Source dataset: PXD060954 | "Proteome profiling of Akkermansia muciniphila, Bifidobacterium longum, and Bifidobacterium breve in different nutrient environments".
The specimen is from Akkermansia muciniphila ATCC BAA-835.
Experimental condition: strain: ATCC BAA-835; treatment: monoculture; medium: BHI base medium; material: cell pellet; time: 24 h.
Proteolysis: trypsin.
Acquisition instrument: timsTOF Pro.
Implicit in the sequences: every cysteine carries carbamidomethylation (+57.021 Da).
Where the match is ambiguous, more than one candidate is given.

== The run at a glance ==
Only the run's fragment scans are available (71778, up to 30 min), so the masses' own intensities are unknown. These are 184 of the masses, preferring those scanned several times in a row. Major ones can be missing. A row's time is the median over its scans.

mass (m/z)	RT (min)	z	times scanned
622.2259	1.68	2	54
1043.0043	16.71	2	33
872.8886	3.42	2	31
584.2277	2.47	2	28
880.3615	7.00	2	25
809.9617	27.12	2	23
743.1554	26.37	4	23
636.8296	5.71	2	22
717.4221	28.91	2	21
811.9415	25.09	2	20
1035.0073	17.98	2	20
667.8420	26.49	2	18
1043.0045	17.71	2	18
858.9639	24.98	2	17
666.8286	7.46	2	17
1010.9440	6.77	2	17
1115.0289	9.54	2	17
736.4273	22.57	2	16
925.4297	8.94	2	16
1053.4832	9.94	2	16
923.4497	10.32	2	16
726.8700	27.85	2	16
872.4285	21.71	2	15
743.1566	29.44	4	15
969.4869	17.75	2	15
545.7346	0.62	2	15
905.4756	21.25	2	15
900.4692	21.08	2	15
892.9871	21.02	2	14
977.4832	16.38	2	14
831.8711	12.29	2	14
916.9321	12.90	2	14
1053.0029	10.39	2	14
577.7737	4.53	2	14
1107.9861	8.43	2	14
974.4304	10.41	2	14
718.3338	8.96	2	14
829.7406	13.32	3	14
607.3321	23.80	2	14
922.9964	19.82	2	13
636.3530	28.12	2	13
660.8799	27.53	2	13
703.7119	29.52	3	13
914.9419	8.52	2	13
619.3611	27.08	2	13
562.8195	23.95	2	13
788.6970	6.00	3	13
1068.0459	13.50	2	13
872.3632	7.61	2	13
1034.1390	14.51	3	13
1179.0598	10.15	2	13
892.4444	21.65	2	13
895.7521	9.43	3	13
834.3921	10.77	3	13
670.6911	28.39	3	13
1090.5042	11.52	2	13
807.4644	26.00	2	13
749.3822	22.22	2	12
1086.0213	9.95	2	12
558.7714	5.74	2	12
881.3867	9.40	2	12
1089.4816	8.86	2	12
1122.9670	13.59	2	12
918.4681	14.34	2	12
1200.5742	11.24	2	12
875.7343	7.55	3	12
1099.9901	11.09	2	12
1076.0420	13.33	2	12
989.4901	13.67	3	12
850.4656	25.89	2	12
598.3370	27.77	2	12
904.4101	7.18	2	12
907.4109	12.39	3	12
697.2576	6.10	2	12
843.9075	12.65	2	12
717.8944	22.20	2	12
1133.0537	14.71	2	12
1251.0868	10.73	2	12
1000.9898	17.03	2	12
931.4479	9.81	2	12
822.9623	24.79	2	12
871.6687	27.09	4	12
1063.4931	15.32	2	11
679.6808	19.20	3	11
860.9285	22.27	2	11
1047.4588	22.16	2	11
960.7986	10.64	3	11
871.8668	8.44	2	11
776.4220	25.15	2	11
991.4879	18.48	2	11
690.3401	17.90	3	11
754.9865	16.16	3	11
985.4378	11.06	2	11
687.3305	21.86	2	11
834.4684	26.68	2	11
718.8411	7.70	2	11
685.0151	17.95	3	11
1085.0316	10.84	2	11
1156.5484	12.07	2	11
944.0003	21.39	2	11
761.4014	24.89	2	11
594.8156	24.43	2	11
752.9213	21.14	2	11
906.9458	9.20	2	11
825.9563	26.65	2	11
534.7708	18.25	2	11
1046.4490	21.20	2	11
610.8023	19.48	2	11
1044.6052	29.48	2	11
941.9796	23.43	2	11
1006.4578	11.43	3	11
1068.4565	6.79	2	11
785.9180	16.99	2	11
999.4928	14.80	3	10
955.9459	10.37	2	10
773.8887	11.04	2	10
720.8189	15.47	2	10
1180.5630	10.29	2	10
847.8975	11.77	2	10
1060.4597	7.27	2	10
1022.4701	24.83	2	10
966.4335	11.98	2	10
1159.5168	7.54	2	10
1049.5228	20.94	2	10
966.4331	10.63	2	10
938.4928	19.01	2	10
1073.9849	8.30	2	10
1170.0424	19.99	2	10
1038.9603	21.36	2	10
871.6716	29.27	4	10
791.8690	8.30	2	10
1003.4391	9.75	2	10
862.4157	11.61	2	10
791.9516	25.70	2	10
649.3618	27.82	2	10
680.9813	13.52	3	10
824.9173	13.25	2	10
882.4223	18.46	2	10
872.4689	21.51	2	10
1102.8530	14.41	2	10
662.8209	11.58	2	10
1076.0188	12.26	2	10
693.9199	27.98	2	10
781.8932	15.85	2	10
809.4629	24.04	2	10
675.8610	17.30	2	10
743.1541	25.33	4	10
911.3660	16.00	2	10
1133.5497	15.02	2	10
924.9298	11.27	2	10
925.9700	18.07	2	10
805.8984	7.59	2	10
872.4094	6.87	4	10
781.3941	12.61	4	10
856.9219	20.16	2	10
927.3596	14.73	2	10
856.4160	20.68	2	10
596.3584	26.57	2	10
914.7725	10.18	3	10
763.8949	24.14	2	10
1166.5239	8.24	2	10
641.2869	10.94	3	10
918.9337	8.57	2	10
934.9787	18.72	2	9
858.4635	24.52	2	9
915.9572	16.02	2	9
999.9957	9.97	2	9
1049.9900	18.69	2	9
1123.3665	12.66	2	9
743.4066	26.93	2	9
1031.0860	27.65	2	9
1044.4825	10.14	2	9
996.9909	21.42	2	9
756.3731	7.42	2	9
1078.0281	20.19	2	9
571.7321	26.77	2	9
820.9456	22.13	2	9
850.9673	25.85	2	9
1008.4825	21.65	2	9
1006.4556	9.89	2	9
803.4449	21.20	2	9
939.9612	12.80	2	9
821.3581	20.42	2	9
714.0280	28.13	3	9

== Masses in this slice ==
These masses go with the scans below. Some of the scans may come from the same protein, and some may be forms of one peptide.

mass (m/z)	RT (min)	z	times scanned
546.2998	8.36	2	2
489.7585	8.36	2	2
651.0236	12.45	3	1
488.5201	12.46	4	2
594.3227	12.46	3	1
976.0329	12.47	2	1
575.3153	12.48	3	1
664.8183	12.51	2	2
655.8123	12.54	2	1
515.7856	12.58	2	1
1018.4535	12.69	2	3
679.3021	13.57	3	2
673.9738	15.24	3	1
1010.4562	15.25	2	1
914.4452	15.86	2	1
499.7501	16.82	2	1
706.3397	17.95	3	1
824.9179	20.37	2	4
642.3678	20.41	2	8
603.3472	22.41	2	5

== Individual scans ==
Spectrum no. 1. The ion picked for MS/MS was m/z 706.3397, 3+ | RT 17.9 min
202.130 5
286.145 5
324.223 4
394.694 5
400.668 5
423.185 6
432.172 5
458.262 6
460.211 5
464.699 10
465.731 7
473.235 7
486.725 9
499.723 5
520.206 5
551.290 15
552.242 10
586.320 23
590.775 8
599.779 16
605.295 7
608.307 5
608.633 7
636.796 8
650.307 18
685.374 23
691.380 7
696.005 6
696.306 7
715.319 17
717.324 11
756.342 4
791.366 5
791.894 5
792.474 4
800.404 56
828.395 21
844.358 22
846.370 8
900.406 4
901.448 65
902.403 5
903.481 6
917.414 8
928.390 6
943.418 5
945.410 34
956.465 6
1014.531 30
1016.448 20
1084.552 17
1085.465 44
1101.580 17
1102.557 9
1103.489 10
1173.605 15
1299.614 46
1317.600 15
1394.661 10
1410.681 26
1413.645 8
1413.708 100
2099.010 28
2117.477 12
Likeliest peptide: YMHSPVETASLTDVE(-h2o)NTIK
Match confidence: about even
Lower-ranked matches: YMHSPVETASLTDVENT(-h2o)IK (about even)
Source protein: Peptidase M42 family protein (Amuc_0537, B2UP05)
Ions assigned, assuming the first:
ion	m/z
b3	432.172
y4-NH3	458.262
b9-H2O 2+	499.723
y10 2+	551.290
b10 2+	552.242
y5	586.320
b11-H2O 2+	599.779
y17 3+	608.307
b12-H2O 2+	650.307
y6	685.374
b6	715.319
y7	800.404
b7	844.358
y8	901.448
a8	917.414
b8	945.410
y9	1014.531
b9	1016.448
y10-NH3	1084.552
b10-H2O	1085.465
y10	1101.580
b10	1103.489
b12-H2O	1299.614
b12	1317.600

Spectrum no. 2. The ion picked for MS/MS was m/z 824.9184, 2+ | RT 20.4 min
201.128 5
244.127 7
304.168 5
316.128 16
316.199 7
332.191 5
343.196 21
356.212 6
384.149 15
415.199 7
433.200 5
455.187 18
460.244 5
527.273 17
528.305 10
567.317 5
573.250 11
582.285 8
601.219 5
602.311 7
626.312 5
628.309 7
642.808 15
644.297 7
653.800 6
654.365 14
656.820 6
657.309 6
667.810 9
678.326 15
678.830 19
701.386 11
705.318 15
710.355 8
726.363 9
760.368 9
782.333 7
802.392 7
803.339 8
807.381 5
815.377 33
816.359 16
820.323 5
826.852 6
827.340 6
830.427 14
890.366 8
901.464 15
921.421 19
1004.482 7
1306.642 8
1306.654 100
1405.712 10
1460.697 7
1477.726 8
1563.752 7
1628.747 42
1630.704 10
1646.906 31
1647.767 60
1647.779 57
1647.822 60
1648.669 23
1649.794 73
Likeliest peptide: GSVVPSGAASWYQALR
Match confidence: about even
Lower-ranked matches: none
Source protein: Peptidase C51 domain-containing protein (Amuc_0614, B2UPH4), if the peptide is right
Ions assigned:
ion	m/z
b3	244.127
b4	343.196
b6	527.273
b9	726.363
y12	1306.654
y13	1405.712

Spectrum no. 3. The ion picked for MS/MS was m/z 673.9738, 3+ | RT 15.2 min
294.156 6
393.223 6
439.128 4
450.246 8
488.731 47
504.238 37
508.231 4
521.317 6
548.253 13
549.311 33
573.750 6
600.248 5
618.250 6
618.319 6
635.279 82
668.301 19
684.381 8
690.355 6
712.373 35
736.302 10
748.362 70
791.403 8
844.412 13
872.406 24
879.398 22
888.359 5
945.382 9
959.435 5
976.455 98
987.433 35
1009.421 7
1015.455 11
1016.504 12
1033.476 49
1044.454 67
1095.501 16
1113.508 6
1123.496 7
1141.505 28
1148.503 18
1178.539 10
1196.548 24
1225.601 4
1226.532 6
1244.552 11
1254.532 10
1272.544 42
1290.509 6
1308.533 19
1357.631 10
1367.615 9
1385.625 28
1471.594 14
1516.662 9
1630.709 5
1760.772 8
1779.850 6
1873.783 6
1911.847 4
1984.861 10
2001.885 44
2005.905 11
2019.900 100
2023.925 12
Likeliest peptide: VGHVGVYCDGPMLMNENK
Match confidence: almost certain
Lower-ranked matches: none
Source protein: Peptidase M42 family protein (Amuc_0537, B2UP05)
Ions assigned:
ion	m/z
b3	294.156
b4	393.223
int(YCD)	439.128
b5	450.246
y8 2+	488.731
y4	504.238
y9-H2O 2+	508.231
a6	521.317
b6	549.311
y5-NH3	618.250
y5	635.279
p-NH3 3+	668.301
a7	684.381
b7	712.373
y12 2+	736.302
y6	748.362
a8	844.412
b8	872.406
y7	879.398
y8-NH3	959.435
y8	976.455
b9	987.433
y9	1033.476
b10	1044.454
a11	1113.508
b11-H2O	1123.496
b11	1141.505
y10	1148.503
a12	1244.552
b12-H2O	1254.532
b12	1272.544
y11	1308.533
a13	1357.631
b13-H2O	1367.615
b13	1385.625
y12	1471.594
b14	1516.662
b15	1630.709
b17	1873.783
p	2019.900

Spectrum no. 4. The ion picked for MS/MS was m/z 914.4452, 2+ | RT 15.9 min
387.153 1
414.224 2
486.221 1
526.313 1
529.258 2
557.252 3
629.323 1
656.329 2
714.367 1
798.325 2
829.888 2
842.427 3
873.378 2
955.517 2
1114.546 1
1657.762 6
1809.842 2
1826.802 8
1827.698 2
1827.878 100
Likeliest peptide: AVQEEVGCIGAGMITHR
Match confidence: highly likely
Lower-ranked matches: none
Source protein: Peptidase M42 family protein (Amuc_0537, B2UP05)
Ions assigned:
ion	m/z
y4	526.313
a5	529.258
b5	557.252
b6	656.329
y6	714.367
y8	842.427
b8	873.378
y9	955.517
y15	1657.762
p	1827.878

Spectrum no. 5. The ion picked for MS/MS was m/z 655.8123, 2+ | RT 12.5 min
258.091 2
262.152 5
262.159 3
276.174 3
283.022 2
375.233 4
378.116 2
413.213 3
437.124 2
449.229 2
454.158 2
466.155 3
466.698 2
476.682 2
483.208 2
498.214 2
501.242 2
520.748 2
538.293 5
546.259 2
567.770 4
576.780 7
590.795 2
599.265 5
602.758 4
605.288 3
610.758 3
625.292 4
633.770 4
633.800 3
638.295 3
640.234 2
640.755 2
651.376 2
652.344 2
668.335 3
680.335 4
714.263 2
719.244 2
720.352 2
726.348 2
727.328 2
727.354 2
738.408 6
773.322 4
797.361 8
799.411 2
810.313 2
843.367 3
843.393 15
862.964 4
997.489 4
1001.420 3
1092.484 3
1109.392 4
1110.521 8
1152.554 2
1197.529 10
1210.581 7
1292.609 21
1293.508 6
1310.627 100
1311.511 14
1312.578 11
Likeliest peptide: TGT(-h2o)DTDSIYISR
Match confidence: less likely
Lower-ranked matches: TGTDT(-h2o)DSIYISR (less likely); TGTD(-h2o)TDSIYISR (less likely); TGTDTD(-h2o)SIYISR (less likely)
Source protein: Peptidase M42 family protein (Amuc_0537, B2UP05), if the peptide is right
Ions assigned, assuming the first:
ion	m/z
y2	262.152
y3	375.233
y4	538.293
y10-H2O 2+	567.770
y10 2+	576.780
y11 2+	605.288
y5	651.376
y6	738.408
b8	773.322
y10	1152.554

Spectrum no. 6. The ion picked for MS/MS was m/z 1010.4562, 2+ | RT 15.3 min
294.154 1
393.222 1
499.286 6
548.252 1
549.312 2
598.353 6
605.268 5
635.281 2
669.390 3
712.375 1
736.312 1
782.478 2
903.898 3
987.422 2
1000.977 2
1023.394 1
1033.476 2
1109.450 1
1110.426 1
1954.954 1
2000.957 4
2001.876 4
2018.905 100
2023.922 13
Same neutral mass as scan 3, at another charge and at about the same time. Recurring here: that scan's b3, b4, b6, b7, b9, y5 and y9.
Likeliest peptide: VGHVGVYCDGPMLMNENK
Match confidence: highly likely
Lower-ranked matches: none
Source protein: Peptidase M42 family protein (Amuc_0537, B2UP05)
Ions assigned:
ion	m/z
b3	294.154
b4	393.222
b6	549.312
y5	635.281
b7	712.375
b9	987.422
y9	1033.476
Probable co-eluting peptide: LVSGAAVALQSGNDMGPEM(ox)R (2+, m/z 1009.99): b6 499.286, b7 598.353, y5 605.268, b8 669.390, y6 736.312, b9 782.478

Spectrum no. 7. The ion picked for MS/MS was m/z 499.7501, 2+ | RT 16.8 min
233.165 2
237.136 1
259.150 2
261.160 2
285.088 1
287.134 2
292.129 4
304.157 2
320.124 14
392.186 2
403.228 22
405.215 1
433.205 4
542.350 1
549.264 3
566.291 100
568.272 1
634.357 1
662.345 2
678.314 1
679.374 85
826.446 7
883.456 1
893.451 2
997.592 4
Likeliest peptide: DGFLYVER
Match confidence: almost certain
Lower-ranked matches: none
Source protein: Peptidase M42 family protein (Amuc_0537, B2UP05)
Ions assigned:
ion	m/z
int(FL-CO)	233.165
int(FL)	261.160
y2-NH3	287.134
a3	292.129
y2	304.157
b3	320.124
y3	403.228
y6-NH3 2+	405.215
b4	433.205
y4-NH3	549.264
y4	566.291
y5-NH3	662.345
y5	679.374
y6	826.446
y7	883.456

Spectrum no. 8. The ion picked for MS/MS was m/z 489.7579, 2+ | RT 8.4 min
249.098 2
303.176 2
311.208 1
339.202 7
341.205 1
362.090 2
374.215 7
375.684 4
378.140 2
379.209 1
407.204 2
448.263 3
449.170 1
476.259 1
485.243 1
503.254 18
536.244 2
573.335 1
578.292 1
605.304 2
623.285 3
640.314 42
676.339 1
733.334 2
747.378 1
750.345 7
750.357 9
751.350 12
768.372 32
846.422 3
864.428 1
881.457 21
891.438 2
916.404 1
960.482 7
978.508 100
Likeliest peptide: PLQHEAAGR
Match confidence: almost certain
Lower-ranked matches: none
Source protein: Peptidase M42 family protein (Amuc_0537, B2UP05)
Ions assigned:
ion	m/z
y3	303.176
a3	311.208
b3	339.202
y4	374.215
y7-H2O 2+	375.684
int(LQH)	379.209
a4	448.263
b4	476.259
y5-H2O	485.243
y5	503.254
b5	605.304
y6-NH3	623.285
y6	640.314
b6	676.339
b7	747.378
y7-H2O	750.357
y7-NH3	751.350
y7	768.372
y8-NH3	864.428
y8	881.457
p	978.508

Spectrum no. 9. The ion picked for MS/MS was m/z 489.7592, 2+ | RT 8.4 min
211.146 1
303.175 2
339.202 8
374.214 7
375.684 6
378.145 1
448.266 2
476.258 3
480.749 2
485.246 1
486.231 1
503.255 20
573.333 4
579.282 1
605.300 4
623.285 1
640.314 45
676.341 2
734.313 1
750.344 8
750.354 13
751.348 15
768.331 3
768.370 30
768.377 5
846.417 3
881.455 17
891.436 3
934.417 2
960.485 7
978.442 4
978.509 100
Same precursor as scan 8 and at about the same time. The peaks in common include that scan's b5, b6, y3, y4, y5, y6, y7 and y8.
Likeliest peptide: PLQHEAAGR
Match confidence: almost certain
Lower-ranked matches: none
Source protein: Peptidase M42 family protein (Amuc_0537, B2UP05)
Ions assigned:
ion	m/z
b2	211.146
y3	303.175
b3	339.202
y4	374.214
y7-H2O 2+	375.684
a4	448.266
b4	476.258
p-H2O 2+	480.749
y5-H2O	485.246
y5-NH3	486.231
y5	503.255
b5	605.300
y6-NH3	623.285
y6	640.314
b6	676.341
y7-H2O	750.354
y7-NH3	751.348
y7	768.377
y8	881.455
p	978.509

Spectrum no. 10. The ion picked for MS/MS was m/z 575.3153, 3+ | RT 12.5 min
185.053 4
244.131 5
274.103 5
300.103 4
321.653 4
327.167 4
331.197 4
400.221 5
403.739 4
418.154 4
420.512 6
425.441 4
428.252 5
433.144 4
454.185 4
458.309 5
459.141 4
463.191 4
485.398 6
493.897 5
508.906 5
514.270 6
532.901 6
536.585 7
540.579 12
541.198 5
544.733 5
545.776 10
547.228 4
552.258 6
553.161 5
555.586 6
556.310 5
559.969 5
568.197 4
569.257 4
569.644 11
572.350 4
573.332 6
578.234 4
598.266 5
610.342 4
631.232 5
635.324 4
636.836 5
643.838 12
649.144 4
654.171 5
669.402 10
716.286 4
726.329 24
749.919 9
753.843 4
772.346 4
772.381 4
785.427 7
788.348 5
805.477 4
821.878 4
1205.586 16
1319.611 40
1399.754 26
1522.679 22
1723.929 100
Likeliest peptide: GPAVIHGTANHPNLVAR
Match confidence: almost certain
Lower-ranked matches: none
Source protein: Peptidase M42 family protein (Amuc_0537, B2UP05)
Ions assigned:
ion	m/z
y7 2+	403.739
y4	458.309
y16 3+	556.310
p-NH3 3+	569.644
y5	572.350
y12-NH3 2+	635.324
y12 2+	643.838
y6	669.402
y14 2+	749.919
y15 2+	785.427
y13	1399.754
p	1723.929

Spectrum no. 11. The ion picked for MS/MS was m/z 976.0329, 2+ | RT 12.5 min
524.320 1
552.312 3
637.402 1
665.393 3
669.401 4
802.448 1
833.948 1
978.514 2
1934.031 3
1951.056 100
Likeliest peptide: LGGGPAVIHGTANHPNLVAR
Match confidence: highly likely
Lower-ranked matches: none
Source protein: Peptidase M42 family protein (Amuc_0537, B2UP05)
Ions assigned:
ion	m/z
b7	552.312
a8	637.402
b8	665.393
y6	669.401
b9	802.448
y16 2+	833.948
p	1951.056

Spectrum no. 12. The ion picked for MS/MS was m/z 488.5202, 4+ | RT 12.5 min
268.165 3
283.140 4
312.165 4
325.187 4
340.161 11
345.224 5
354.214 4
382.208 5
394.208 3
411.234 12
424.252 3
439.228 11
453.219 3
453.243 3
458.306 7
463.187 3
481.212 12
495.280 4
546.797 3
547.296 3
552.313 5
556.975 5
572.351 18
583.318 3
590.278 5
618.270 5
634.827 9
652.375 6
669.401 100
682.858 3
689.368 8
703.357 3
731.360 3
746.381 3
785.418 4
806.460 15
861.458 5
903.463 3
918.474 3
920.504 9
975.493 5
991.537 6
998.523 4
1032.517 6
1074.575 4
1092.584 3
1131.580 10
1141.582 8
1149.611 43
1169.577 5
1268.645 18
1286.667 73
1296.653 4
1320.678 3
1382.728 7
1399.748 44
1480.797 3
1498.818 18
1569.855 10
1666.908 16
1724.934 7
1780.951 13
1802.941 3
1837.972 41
Compared with scan 10, this peptide measures about 227.13 Da heavier. Shared peaks include that scan's y4, y5, y6 and y13.
Likeliest peptide: LGGGPAVIHGTANHPNLVAR
Match confidence: almost certain
Lower-ranked matches: none
Source protein: Peptidase M42 family protein (Amuc_0537, B2UP05)
Ions assigned:
ion	m/z
int(PAV)	268.165
int(GGPA)	283.140
int(PNL)	325.187
y3	345.224
a5	354.214
b5	382.208
int(PNLV)	424.252
b6	453.243
y4	458.306
y10 2+	546.797
y10 2+ iso1	547.296
b7	552.313
y5	572.351
y12-H2O 2+	634.827
y6-NH3	652.375
y6	669.401
y7	806.460
y8	920.504
y9	991.537
y10-H2O	1074.575
y10	1092.584
y11	1149.611
y12-H2O	1268.645
y12	1286.667
y13-NH3	1382.728
y13	1399.748
y14-H2O	1480.797
y14	1498.818
y15	1569.855
y16	1666.908
y18	1780.951
y19	1837.972

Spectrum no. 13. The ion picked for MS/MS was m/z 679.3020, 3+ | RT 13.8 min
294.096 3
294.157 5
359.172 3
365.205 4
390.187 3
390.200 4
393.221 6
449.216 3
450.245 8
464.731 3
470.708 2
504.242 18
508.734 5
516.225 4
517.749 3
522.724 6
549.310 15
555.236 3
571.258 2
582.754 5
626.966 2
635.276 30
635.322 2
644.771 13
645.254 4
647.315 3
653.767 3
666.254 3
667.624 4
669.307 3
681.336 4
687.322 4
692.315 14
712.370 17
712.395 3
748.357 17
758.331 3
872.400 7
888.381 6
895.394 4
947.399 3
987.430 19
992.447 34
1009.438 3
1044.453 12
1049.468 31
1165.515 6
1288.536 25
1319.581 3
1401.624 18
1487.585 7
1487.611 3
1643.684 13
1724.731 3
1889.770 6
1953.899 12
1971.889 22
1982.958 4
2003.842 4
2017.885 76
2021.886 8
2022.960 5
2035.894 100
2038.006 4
Relative to scan 3, the neutral mass is about 15.98 Da heavier. The peaks in common include that scan's b6, b7, b8, b9, b10, y4, y5 and y6. Shifted by that mass: scan 3's b12 to 1288.536, b13 to 1401.624, b17 to 1889.770, y7 to 895.394, y8 to 992.447.
Likeliest peptide: VGHVGVYCDGPM(ox)LMNENK
Match confidence: almost certain
Lower-ranked matches: none
Source protein: Peptidase M42 family protein (Amuc_0537, B2UP05)
Ions assigned:
ion	m/z
b3	294.157
int(LMN)	359.172
y3	390.200
b4	393.221
b5	450.245
y4	504.242
y9-H2O 2+	516.225
b10 2+	522.724
b6	549.310
b11 2+	571.258
y10 2+	582.754
y5	635.276
b12 2+	644.771
y11-H2O 2+	653.767
b13-H2O 2+	692.315
b7	712.370
y6	748.357
b8	872.400
b16 2+	888.381
y7	895.394
b9	987.430
y8	992.447
b10	1044.453
y9	1049.468
b12	1288.536
b13	1401.624
y12	1487.585
y14	1643.684
y15-H2O	1724.731
b17	1889.770
p	2035.894

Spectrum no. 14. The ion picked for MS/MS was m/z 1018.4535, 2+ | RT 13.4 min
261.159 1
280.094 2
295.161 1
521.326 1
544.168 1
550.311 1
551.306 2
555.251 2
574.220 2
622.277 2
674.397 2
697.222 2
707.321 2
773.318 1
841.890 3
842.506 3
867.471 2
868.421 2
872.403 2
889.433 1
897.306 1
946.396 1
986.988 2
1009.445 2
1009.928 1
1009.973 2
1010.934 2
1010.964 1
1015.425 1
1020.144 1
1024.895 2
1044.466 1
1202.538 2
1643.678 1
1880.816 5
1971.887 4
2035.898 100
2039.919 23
Likeliest peptide: VGHVGVYCDGPM(ox)LMNENK
Match confidence: less likely
Lower-ranked matches: VGHVGVYCDGPMLM(ox)NENK (less likely)
Source protein: Peptidase M42 family protein (Amuc_0537, B2UP05), if the peptide is right
Ions assigned, assuming the first:
ion	m/z
y2	261.159
b8	872.403
p-H2O 2+	1009.445
p-NH3 2+	1009.928
b10	1044.466
y14	1643.678
p	2035.898

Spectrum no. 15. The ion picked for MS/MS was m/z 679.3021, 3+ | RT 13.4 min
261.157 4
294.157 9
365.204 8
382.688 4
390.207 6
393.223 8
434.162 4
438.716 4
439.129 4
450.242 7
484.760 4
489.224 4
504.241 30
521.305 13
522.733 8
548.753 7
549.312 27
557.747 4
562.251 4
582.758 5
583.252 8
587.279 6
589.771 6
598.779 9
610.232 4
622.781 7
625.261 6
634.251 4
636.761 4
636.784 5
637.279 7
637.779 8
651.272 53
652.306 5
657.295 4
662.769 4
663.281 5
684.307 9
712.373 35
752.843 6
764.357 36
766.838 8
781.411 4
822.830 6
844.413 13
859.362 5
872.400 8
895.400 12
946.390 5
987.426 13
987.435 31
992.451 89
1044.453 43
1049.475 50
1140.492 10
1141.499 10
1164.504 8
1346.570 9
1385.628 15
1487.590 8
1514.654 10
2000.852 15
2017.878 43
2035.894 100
Same precursor as scan 13 and at about the same time. A modification may sit on another residue here, which would move the fragments between the two sites. Recurring here: that scan's b10, b10 2+, y4, y7, y8, y9, y10 2+ and y12.
Likeliest peptide: VGHVGVYCDGPMLM(ox)NENK
Match confidence: almost certain
Lower-ranked matches: none
Source protein: Peptidase M42 family protein (Amuc_0537, B2UP05)
Ions assigned:
ion	m/z
y2	261.157
b3	294.157
y6 2+	382.688
b4	393.223
int(YCD)	439.129
b5	450.242
y4	504.241
b10 2+	522.733
b6	549.312
b11-H2O 2+	562.251
y10 2+	582.758
y5-CH4SO	587.279
y5-NH3	634.251
b12 2+	636.784
y5	651.272
y11 2+	662.769
b13-H2O 2+	684.307
b7	712.373
y6	764.357
b14 2+	766.838
a8	844.413
b8	872.400
y7	895.400
b9	987.435
y8	992.451
b10	1044.453
y9	1049.475
b11	1141.499
y10	1164.504
b13	1385.628
y12	1487.590
b14-H2O	1514.654
p	2035.894

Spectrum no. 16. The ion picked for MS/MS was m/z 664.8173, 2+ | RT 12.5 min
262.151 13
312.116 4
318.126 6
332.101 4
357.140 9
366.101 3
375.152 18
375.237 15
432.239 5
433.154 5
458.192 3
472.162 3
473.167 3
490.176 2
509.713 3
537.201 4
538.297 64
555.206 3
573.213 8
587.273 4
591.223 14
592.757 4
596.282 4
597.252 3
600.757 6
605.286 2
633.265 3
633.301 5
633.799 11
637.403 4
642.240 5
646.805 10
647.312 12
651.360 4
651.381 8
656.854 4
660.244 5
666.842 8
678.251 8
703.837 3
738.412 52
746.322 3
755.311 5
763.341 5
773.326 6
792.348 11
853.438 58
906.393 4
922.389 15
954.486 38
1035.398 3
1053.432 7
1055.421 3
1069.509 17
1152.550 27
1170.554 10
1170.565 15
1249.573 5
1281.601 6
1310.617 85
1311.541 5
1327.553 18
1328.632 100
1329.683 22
Likeliest peptide: TGTDTDSIYISR
Match confidence: almost certain
Lower-ranked matches: none
Source protein: Peptidase M42 family protein (Amuc_0537, B2UP05)
Ions assigned:
ion	m/z
y2	262.151
int(TDT)	318.126
b4-H2O	357.140
b4	375.152
y3	375.237
int(TDTD)	433.154
b5-H2O	458.192
y4	538.297
b6-H2O	573.213
b6	591.223
y11-H2O 2+	605.286
y5	651.381
b7-H2O	660.244
b7	678.251
y6	738.412
b8-H2O	773.326
y7	853.438
y8	954.486
y9	1069.509
y10-H2O	1152.550
y10	1170.565
p	1328.632

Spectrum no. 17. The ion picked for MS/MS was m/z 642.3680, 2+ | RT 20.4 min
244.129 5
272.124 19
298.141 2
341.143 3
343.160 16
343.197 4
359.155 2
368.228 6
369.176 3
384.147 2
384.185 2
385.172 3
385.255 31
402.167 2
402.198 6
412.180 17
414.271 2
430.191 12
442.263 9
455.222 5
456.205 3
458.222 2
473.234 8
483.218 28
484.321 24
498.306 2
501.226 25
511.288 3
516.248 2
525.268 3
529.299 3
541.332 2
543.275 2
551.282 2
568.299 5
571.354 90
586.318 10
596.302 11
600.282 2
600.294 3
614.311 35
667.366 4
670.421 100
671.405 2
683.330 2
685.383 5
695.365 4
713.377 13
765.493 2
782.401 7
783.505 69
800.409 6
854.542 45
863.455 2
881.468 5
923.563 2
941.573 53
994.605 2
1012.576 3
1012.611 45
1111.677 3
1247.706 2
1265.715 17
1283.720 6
Likeliest peptide: DGVASALVSVPLR
Match confidence: almost certain
Lower-ranked matches: none
Source protein: Peptidase M42 family protein (Amuc_0537, B2UP05)
Ions assigned:
ion	m/z
a3	244.129
b3	272.124
b4	343.160
int(ASAL)	343.197
y3-NH3	368.228
y3	385.255
a5	402.198
b5-H2O	412.180
b5	430.191
a6	473.234
b6-H2O	483.218
y4	484.321
b6	501.226
y5	571.354
a7	586.318
b7-H2O	596.302
b7	614.311
y6	670.421
a8	685.383
b8-H2O	695.365
b8	713.377
y7-H2O	765.493
b9-H2O	782.401
y7	783.505
b9	800.409
y8	854.542
b10-H2O	881.468
y9-H2O	923.563
y9	941.573
y10-H2O	994.605
y10	1012.611
y11	1111.677
p	1283.720

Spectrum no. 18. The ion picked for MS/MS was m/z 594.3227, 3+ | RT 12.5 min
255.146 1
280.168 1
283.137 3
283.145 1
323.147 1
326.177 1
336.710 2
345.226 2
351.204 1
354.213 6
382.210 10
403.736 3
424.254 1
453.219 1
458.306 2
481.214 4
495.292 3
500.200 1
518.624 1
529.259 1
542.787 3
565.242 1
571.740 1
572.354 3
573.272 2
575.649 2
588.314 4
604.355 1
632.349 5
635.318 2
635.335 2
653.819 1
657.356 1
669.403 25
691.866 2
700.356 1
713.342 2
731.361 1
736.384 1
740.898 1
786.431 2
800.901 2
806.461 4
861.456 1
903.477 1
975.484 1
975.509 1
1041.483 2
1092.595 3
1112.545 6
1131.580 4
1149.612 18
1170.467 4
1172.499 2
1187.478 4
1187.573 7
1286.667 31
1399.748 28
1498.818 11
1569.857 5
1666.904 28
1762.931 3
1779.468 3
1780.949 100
Against scan 10, the neutral mass is about 57.02 Da heavier. Shared peaks include that scan's y4, y5, y6, y7 2+ and y13.
Likeliest peptide: GGPAVIHGTANHPNLVAR
Match confidence: almost certain
Lower-ranked matches: none
Source protein: Peptidase M42 family protein (Amuc_0537, B2UP05)
Ions assigned:
ion	m/z
a4	255.146
b4	283.137
int(ANH)	323.147
y3	345.226
a5	354.213
b5	382.210
y7 2+	403.736
int(PNLV)	424.254
y4	458.306
b6	495.292
y5	572.354
p-H2O 3+	588.314
a7	604.355
b7	632.349
y12-NH3 2+	635.318
b14-NH3 2+	653.819
y6	669.403
y13-NH3 2+	691.866
y14-H2O 2+	740.898
y7	806.461
b10	861.456
y8-NH3	903.477
b11	975.509
y10	1092.595
b12	1112.545
y11-H2O	1131.580
y11	1149.612
y12	1286.667
y13	1399.748
y14	1498.818
y15	1569.857
y16	1666.904
p	1780.949

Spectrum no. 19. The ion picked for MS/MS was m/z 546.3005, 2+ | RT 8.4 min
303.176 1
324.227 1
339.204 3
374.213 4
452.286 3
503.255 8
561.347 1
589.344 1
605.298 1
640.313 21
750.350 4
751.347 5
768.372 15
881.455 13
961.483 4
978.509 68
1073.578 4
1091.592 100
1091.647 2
Compared with scan 9, this peptide measures about 113.08 Da heavier. The peaks in common include scan 9's y3, y4, y5, y6, y7 and y8. Shifted by that mass: that scan's b2 to 324.227 (b3 here), b3 to 452.286 (b4 here), b4 to 589.344 (b5 here).
Likeliest peptide: IPLQHEAAGR
Match confidence: almost certain
Lower-ranked matches: none
Source protein: Peptidase M42 family protein (Amuc_0537, B2UP05)
Ions assigned:
ion	m/z
y3	303.176
b3	324.227
int(PLQ)	339.204
y4	374.213
b4	452.286
y5	503.255
a5	561.347
b5	589.344
int(PLQHE)	605.298
y6	640.313
y7-NH3	751.347
y7	768.372
y8	881.455
y9-NH3	961.483
y9	978.509
p	1091.592

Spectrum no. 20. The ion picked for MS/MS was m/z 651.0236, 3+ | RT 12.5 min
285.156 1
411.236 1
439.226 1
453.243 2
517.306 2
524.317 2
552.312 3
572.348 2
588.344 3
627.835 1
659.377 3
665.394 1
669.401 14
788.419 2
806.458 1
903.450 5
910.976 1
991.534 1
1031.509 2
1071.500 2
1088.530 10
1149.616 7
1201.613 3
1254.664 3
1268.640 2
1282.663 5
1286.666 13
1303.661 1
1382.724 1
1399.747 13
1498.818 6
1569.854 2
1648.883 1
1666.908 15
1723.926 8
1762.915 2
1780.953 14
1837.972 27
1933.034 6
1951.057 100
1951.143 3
Same neutral mass as scan 11, in a different charge state and at about the same time. The peaks in common include that scan's b7, b8 and y6.
Likeliest peptide: LGGGPAVIHGTANHPNLVAR
Match confidence: almost certain
Lower-ranked matches: none
Source protein: Peptidase M42 family protein (Amuc_0537, B2UP05)
Ions assigned:
ion	m/z
b4	285.156
b6	453.243
a7	524.317
b7	552.312
y5	572.348
b8	665.394
y6	669.401
y7	806.458
y19-NH3 2+	910.976
y9	991.534
y11	1149.616
a14	1254.664
b14	1282.663
y12	1286.666
y13-NH3	1382.724
y13	1399.747
y14	1498.818
y15	1569.854
y16-H2O	1648.883
y16	1666.908
y17	1723.926
y18	1780.953
y19	1837.972
p	1951.057
Probable co-eluting peptide: VIGQDEAASAIAR (2+, m/z 650.85): y5 517.306, y6 588.344, y7 659.377, y8 788.419, y9 903.450, y10 1031.509, y11 1088.530, y12 1201.613

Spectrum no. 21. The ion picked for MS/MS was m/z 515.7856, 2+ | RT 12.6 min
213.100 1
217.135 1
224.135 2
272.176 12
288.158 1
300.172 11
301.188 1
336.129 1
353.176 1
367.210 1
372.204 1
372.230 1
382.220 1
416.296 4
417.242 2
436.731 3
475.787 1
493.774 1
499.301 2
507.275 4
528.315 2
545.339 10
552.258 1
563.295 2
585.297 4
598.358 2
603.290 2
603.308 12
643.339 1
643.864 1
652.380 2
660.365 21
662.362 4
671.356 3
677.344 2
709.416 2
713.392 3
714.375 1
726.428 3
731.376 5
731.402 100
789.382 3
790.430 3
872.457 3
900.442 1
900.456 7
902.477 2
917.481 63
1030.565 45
Likeliest peptide: IWADELRK
Match confidence: highly likely
Lower-ranked matches: none
Source protein: Peptidase M42 family protein (Amuc_0537, B2UP05)
Ions assigned:
ion	m/z
a2	272.176
b2	300.172
y3	416.296
p-NH3 2+	507.275
y4-NH3	528.315
y4	545.339
y5-NH3	643.339
y5	660.365
y6-H2O	713.392
y6-NH3	714.375
y6	731.402
y7-NH3	900.456
y7	917.481
p	1030.565

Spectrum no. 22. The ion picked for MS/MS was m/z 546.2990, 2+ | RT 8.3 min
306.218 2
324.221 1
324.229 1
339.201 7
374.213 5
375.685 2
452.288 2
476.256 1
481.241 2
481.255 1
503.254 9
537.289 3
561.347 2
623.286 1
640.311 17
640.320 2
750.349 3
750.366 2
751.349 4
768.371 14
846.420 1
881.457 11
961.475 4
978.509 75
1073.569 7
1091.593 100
Same precursor as scan 19 and at about the same time. The peaks in common include that scan's b3, b4, y4, y5, y6, y7, y8 and y9.
Likeliest peptide: IPLQHEAAGR
Match confidence: almost certain
Lower-ranked matches: none
Source protein: Peptidase M42 family protein (Amuc_0537, B2UP05)
Ions assigned:
ion	m/z
b3-H2O	306.218
b3	324.229
int(PLQ)	339.201
y4	374.213
y7-H2O 2+	375.685
b4	452.288
y9-NH3 2+	481.241
y5	503.254
p-H2O 2+	537.289
y6-NH3	623.286
y6	640.320
y7-H2O	750.366
y7-NH3	751.349
y7	768.371
y8	881.457
y9-NH3	961.475
y9	978.509
p	1091.593

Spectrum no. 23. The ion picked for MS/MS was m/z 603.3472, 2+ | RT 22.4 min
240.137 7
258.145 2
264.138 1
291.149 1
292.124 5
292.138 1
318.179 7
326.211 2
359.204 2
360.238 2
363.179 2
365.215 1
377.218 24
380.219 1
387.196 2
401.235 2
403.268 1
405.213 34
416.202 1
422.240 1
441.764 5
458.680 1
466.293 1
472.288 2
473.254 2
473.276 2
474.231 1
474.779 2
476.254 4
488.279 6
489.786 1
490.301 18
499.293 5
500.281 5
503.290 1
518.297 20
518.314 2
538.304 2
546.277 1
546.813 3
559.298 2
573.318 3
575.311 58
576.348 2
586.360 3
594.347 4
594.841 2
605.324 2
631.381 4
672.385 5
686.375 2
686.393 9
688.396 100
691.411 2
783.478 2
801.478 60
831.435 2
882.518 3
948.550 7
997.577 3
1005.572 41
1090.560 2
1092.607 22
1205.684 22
Likeliest peptide: LSGFILSEIAR
Match confidence: almost certain
Lower-ranked matches: none
Source protein: Peptidase M42 family protein (Amuc_0537, B2UP05)
Ions assigned:
ion	m/z
b3-H2O	240.137
b3	258.145
int(GFI)	318.179
a4	377.218
b4	405.213
y8 2+	474.779
y4	488.279
a5	490.301
b5-H2O	500.281
y9 2+	503.290
b5	518.297
y5	575.311
p-H2O 2+	594.347
p-NH3 2+	594.841
b6	631.381
y6	688.396
y7-H2O	783.478
y7	801.478
y8	948.550
y9	1005.572
y10	1092.607
p	1205.684

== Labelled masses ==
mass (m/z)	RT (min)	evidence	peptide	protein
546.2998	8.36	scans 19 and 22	IPLQHEAAGR	Peptidase M42 family protein (B2UP05)
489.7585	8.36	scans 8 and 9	PLQHEAAGR	Peptidase M42 family protein (B2UP05)
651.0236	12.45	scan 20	LGGGPAVIHGTANHPNLVAR	Peptidase M42 family protein (B2UP05)
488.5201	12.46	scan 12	LGGGPAVIHGTANHPNLVAR	Peptidase M42 family protein (B2UP05)
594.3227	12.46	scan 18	GGPAVIHGTANHPNLVAR	Peptidase M42 family protein (B2UP05)
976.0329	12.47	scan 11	LGGGPAVIHGTANHPNLVAR	Peptidase M42 family protein (B2UP05)
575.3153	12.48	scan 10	GPAVIHGTANHPNLVAR	Peptidase M42 family protein (B2UP05)
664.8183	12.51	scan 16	TGTDTDSIYISR	Peptidase M42 family protein (B2UP05)
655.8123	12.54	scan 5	TGT(-h2o)DTDSIYISR (only a guess)	Peptidase M42 family protein (B2UP05), if the peptide is right
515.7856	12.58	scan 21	IWADELRK	Peptidase M42 family protein (B2UP05)
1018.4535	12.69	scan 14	VGHVGVYCDGPM(ox)LMNENK (only a guess)	Peptidase M42 family protein (B2UP05), if the peptide is right
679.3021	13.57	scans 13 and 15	VGHVGVYCDGPMLM(ox)NENK	Peptidase M42 family protein (B2UP05)
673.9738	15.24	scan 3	VGHVGVYCDGPMLMNENK	Peptidase M42 family protein (B2UP05)
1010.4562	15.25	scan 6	VGHVGVYCDGPMLMNENK	Peptidase M42 family protein (B2UP05)
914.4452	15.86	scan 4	AVQEEVGCIGAGMITHR	Peptidase M42 family protein (B2UP05)
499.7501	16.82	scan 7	DGFLYVER	Peptidase M42 family protein (B2UP05)
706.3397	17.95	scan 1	YMHSPVETASLTDVE(-h2o)NTIK (site uncertain)	Peptidase M42 family protein (B2UP05)
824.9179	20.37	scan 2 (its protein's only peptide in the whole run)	GSVVPSGAASWYQALR (uncertain)	Peptidase C51 domain-containing protein (B2UPH4), if the peptide is right (rests on one peptide)
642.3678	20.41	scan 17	DGVASALVSVPLR	Peptidase M42 family protein (B2UP05)
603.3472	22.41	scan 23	LSGFILSEIAR	Peptidase M42 family protein (B2UP05)

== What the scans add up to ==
- Scans 1, 3, 4, 6, 7, 8, 9, 10, 11, 12, 13, 15, 16, 17, 18, 19, 20, 21, 22 and 23: 13 peptides of Peptidase M42 family protein (Amuc_0537, B2UP05). These scans cover residues 30-37, 83-90, 156-173, 183-193, 211-227, 257-276, 286-295 and 297-340 of its 359 residues. Scans 5 and 14 may belong here too.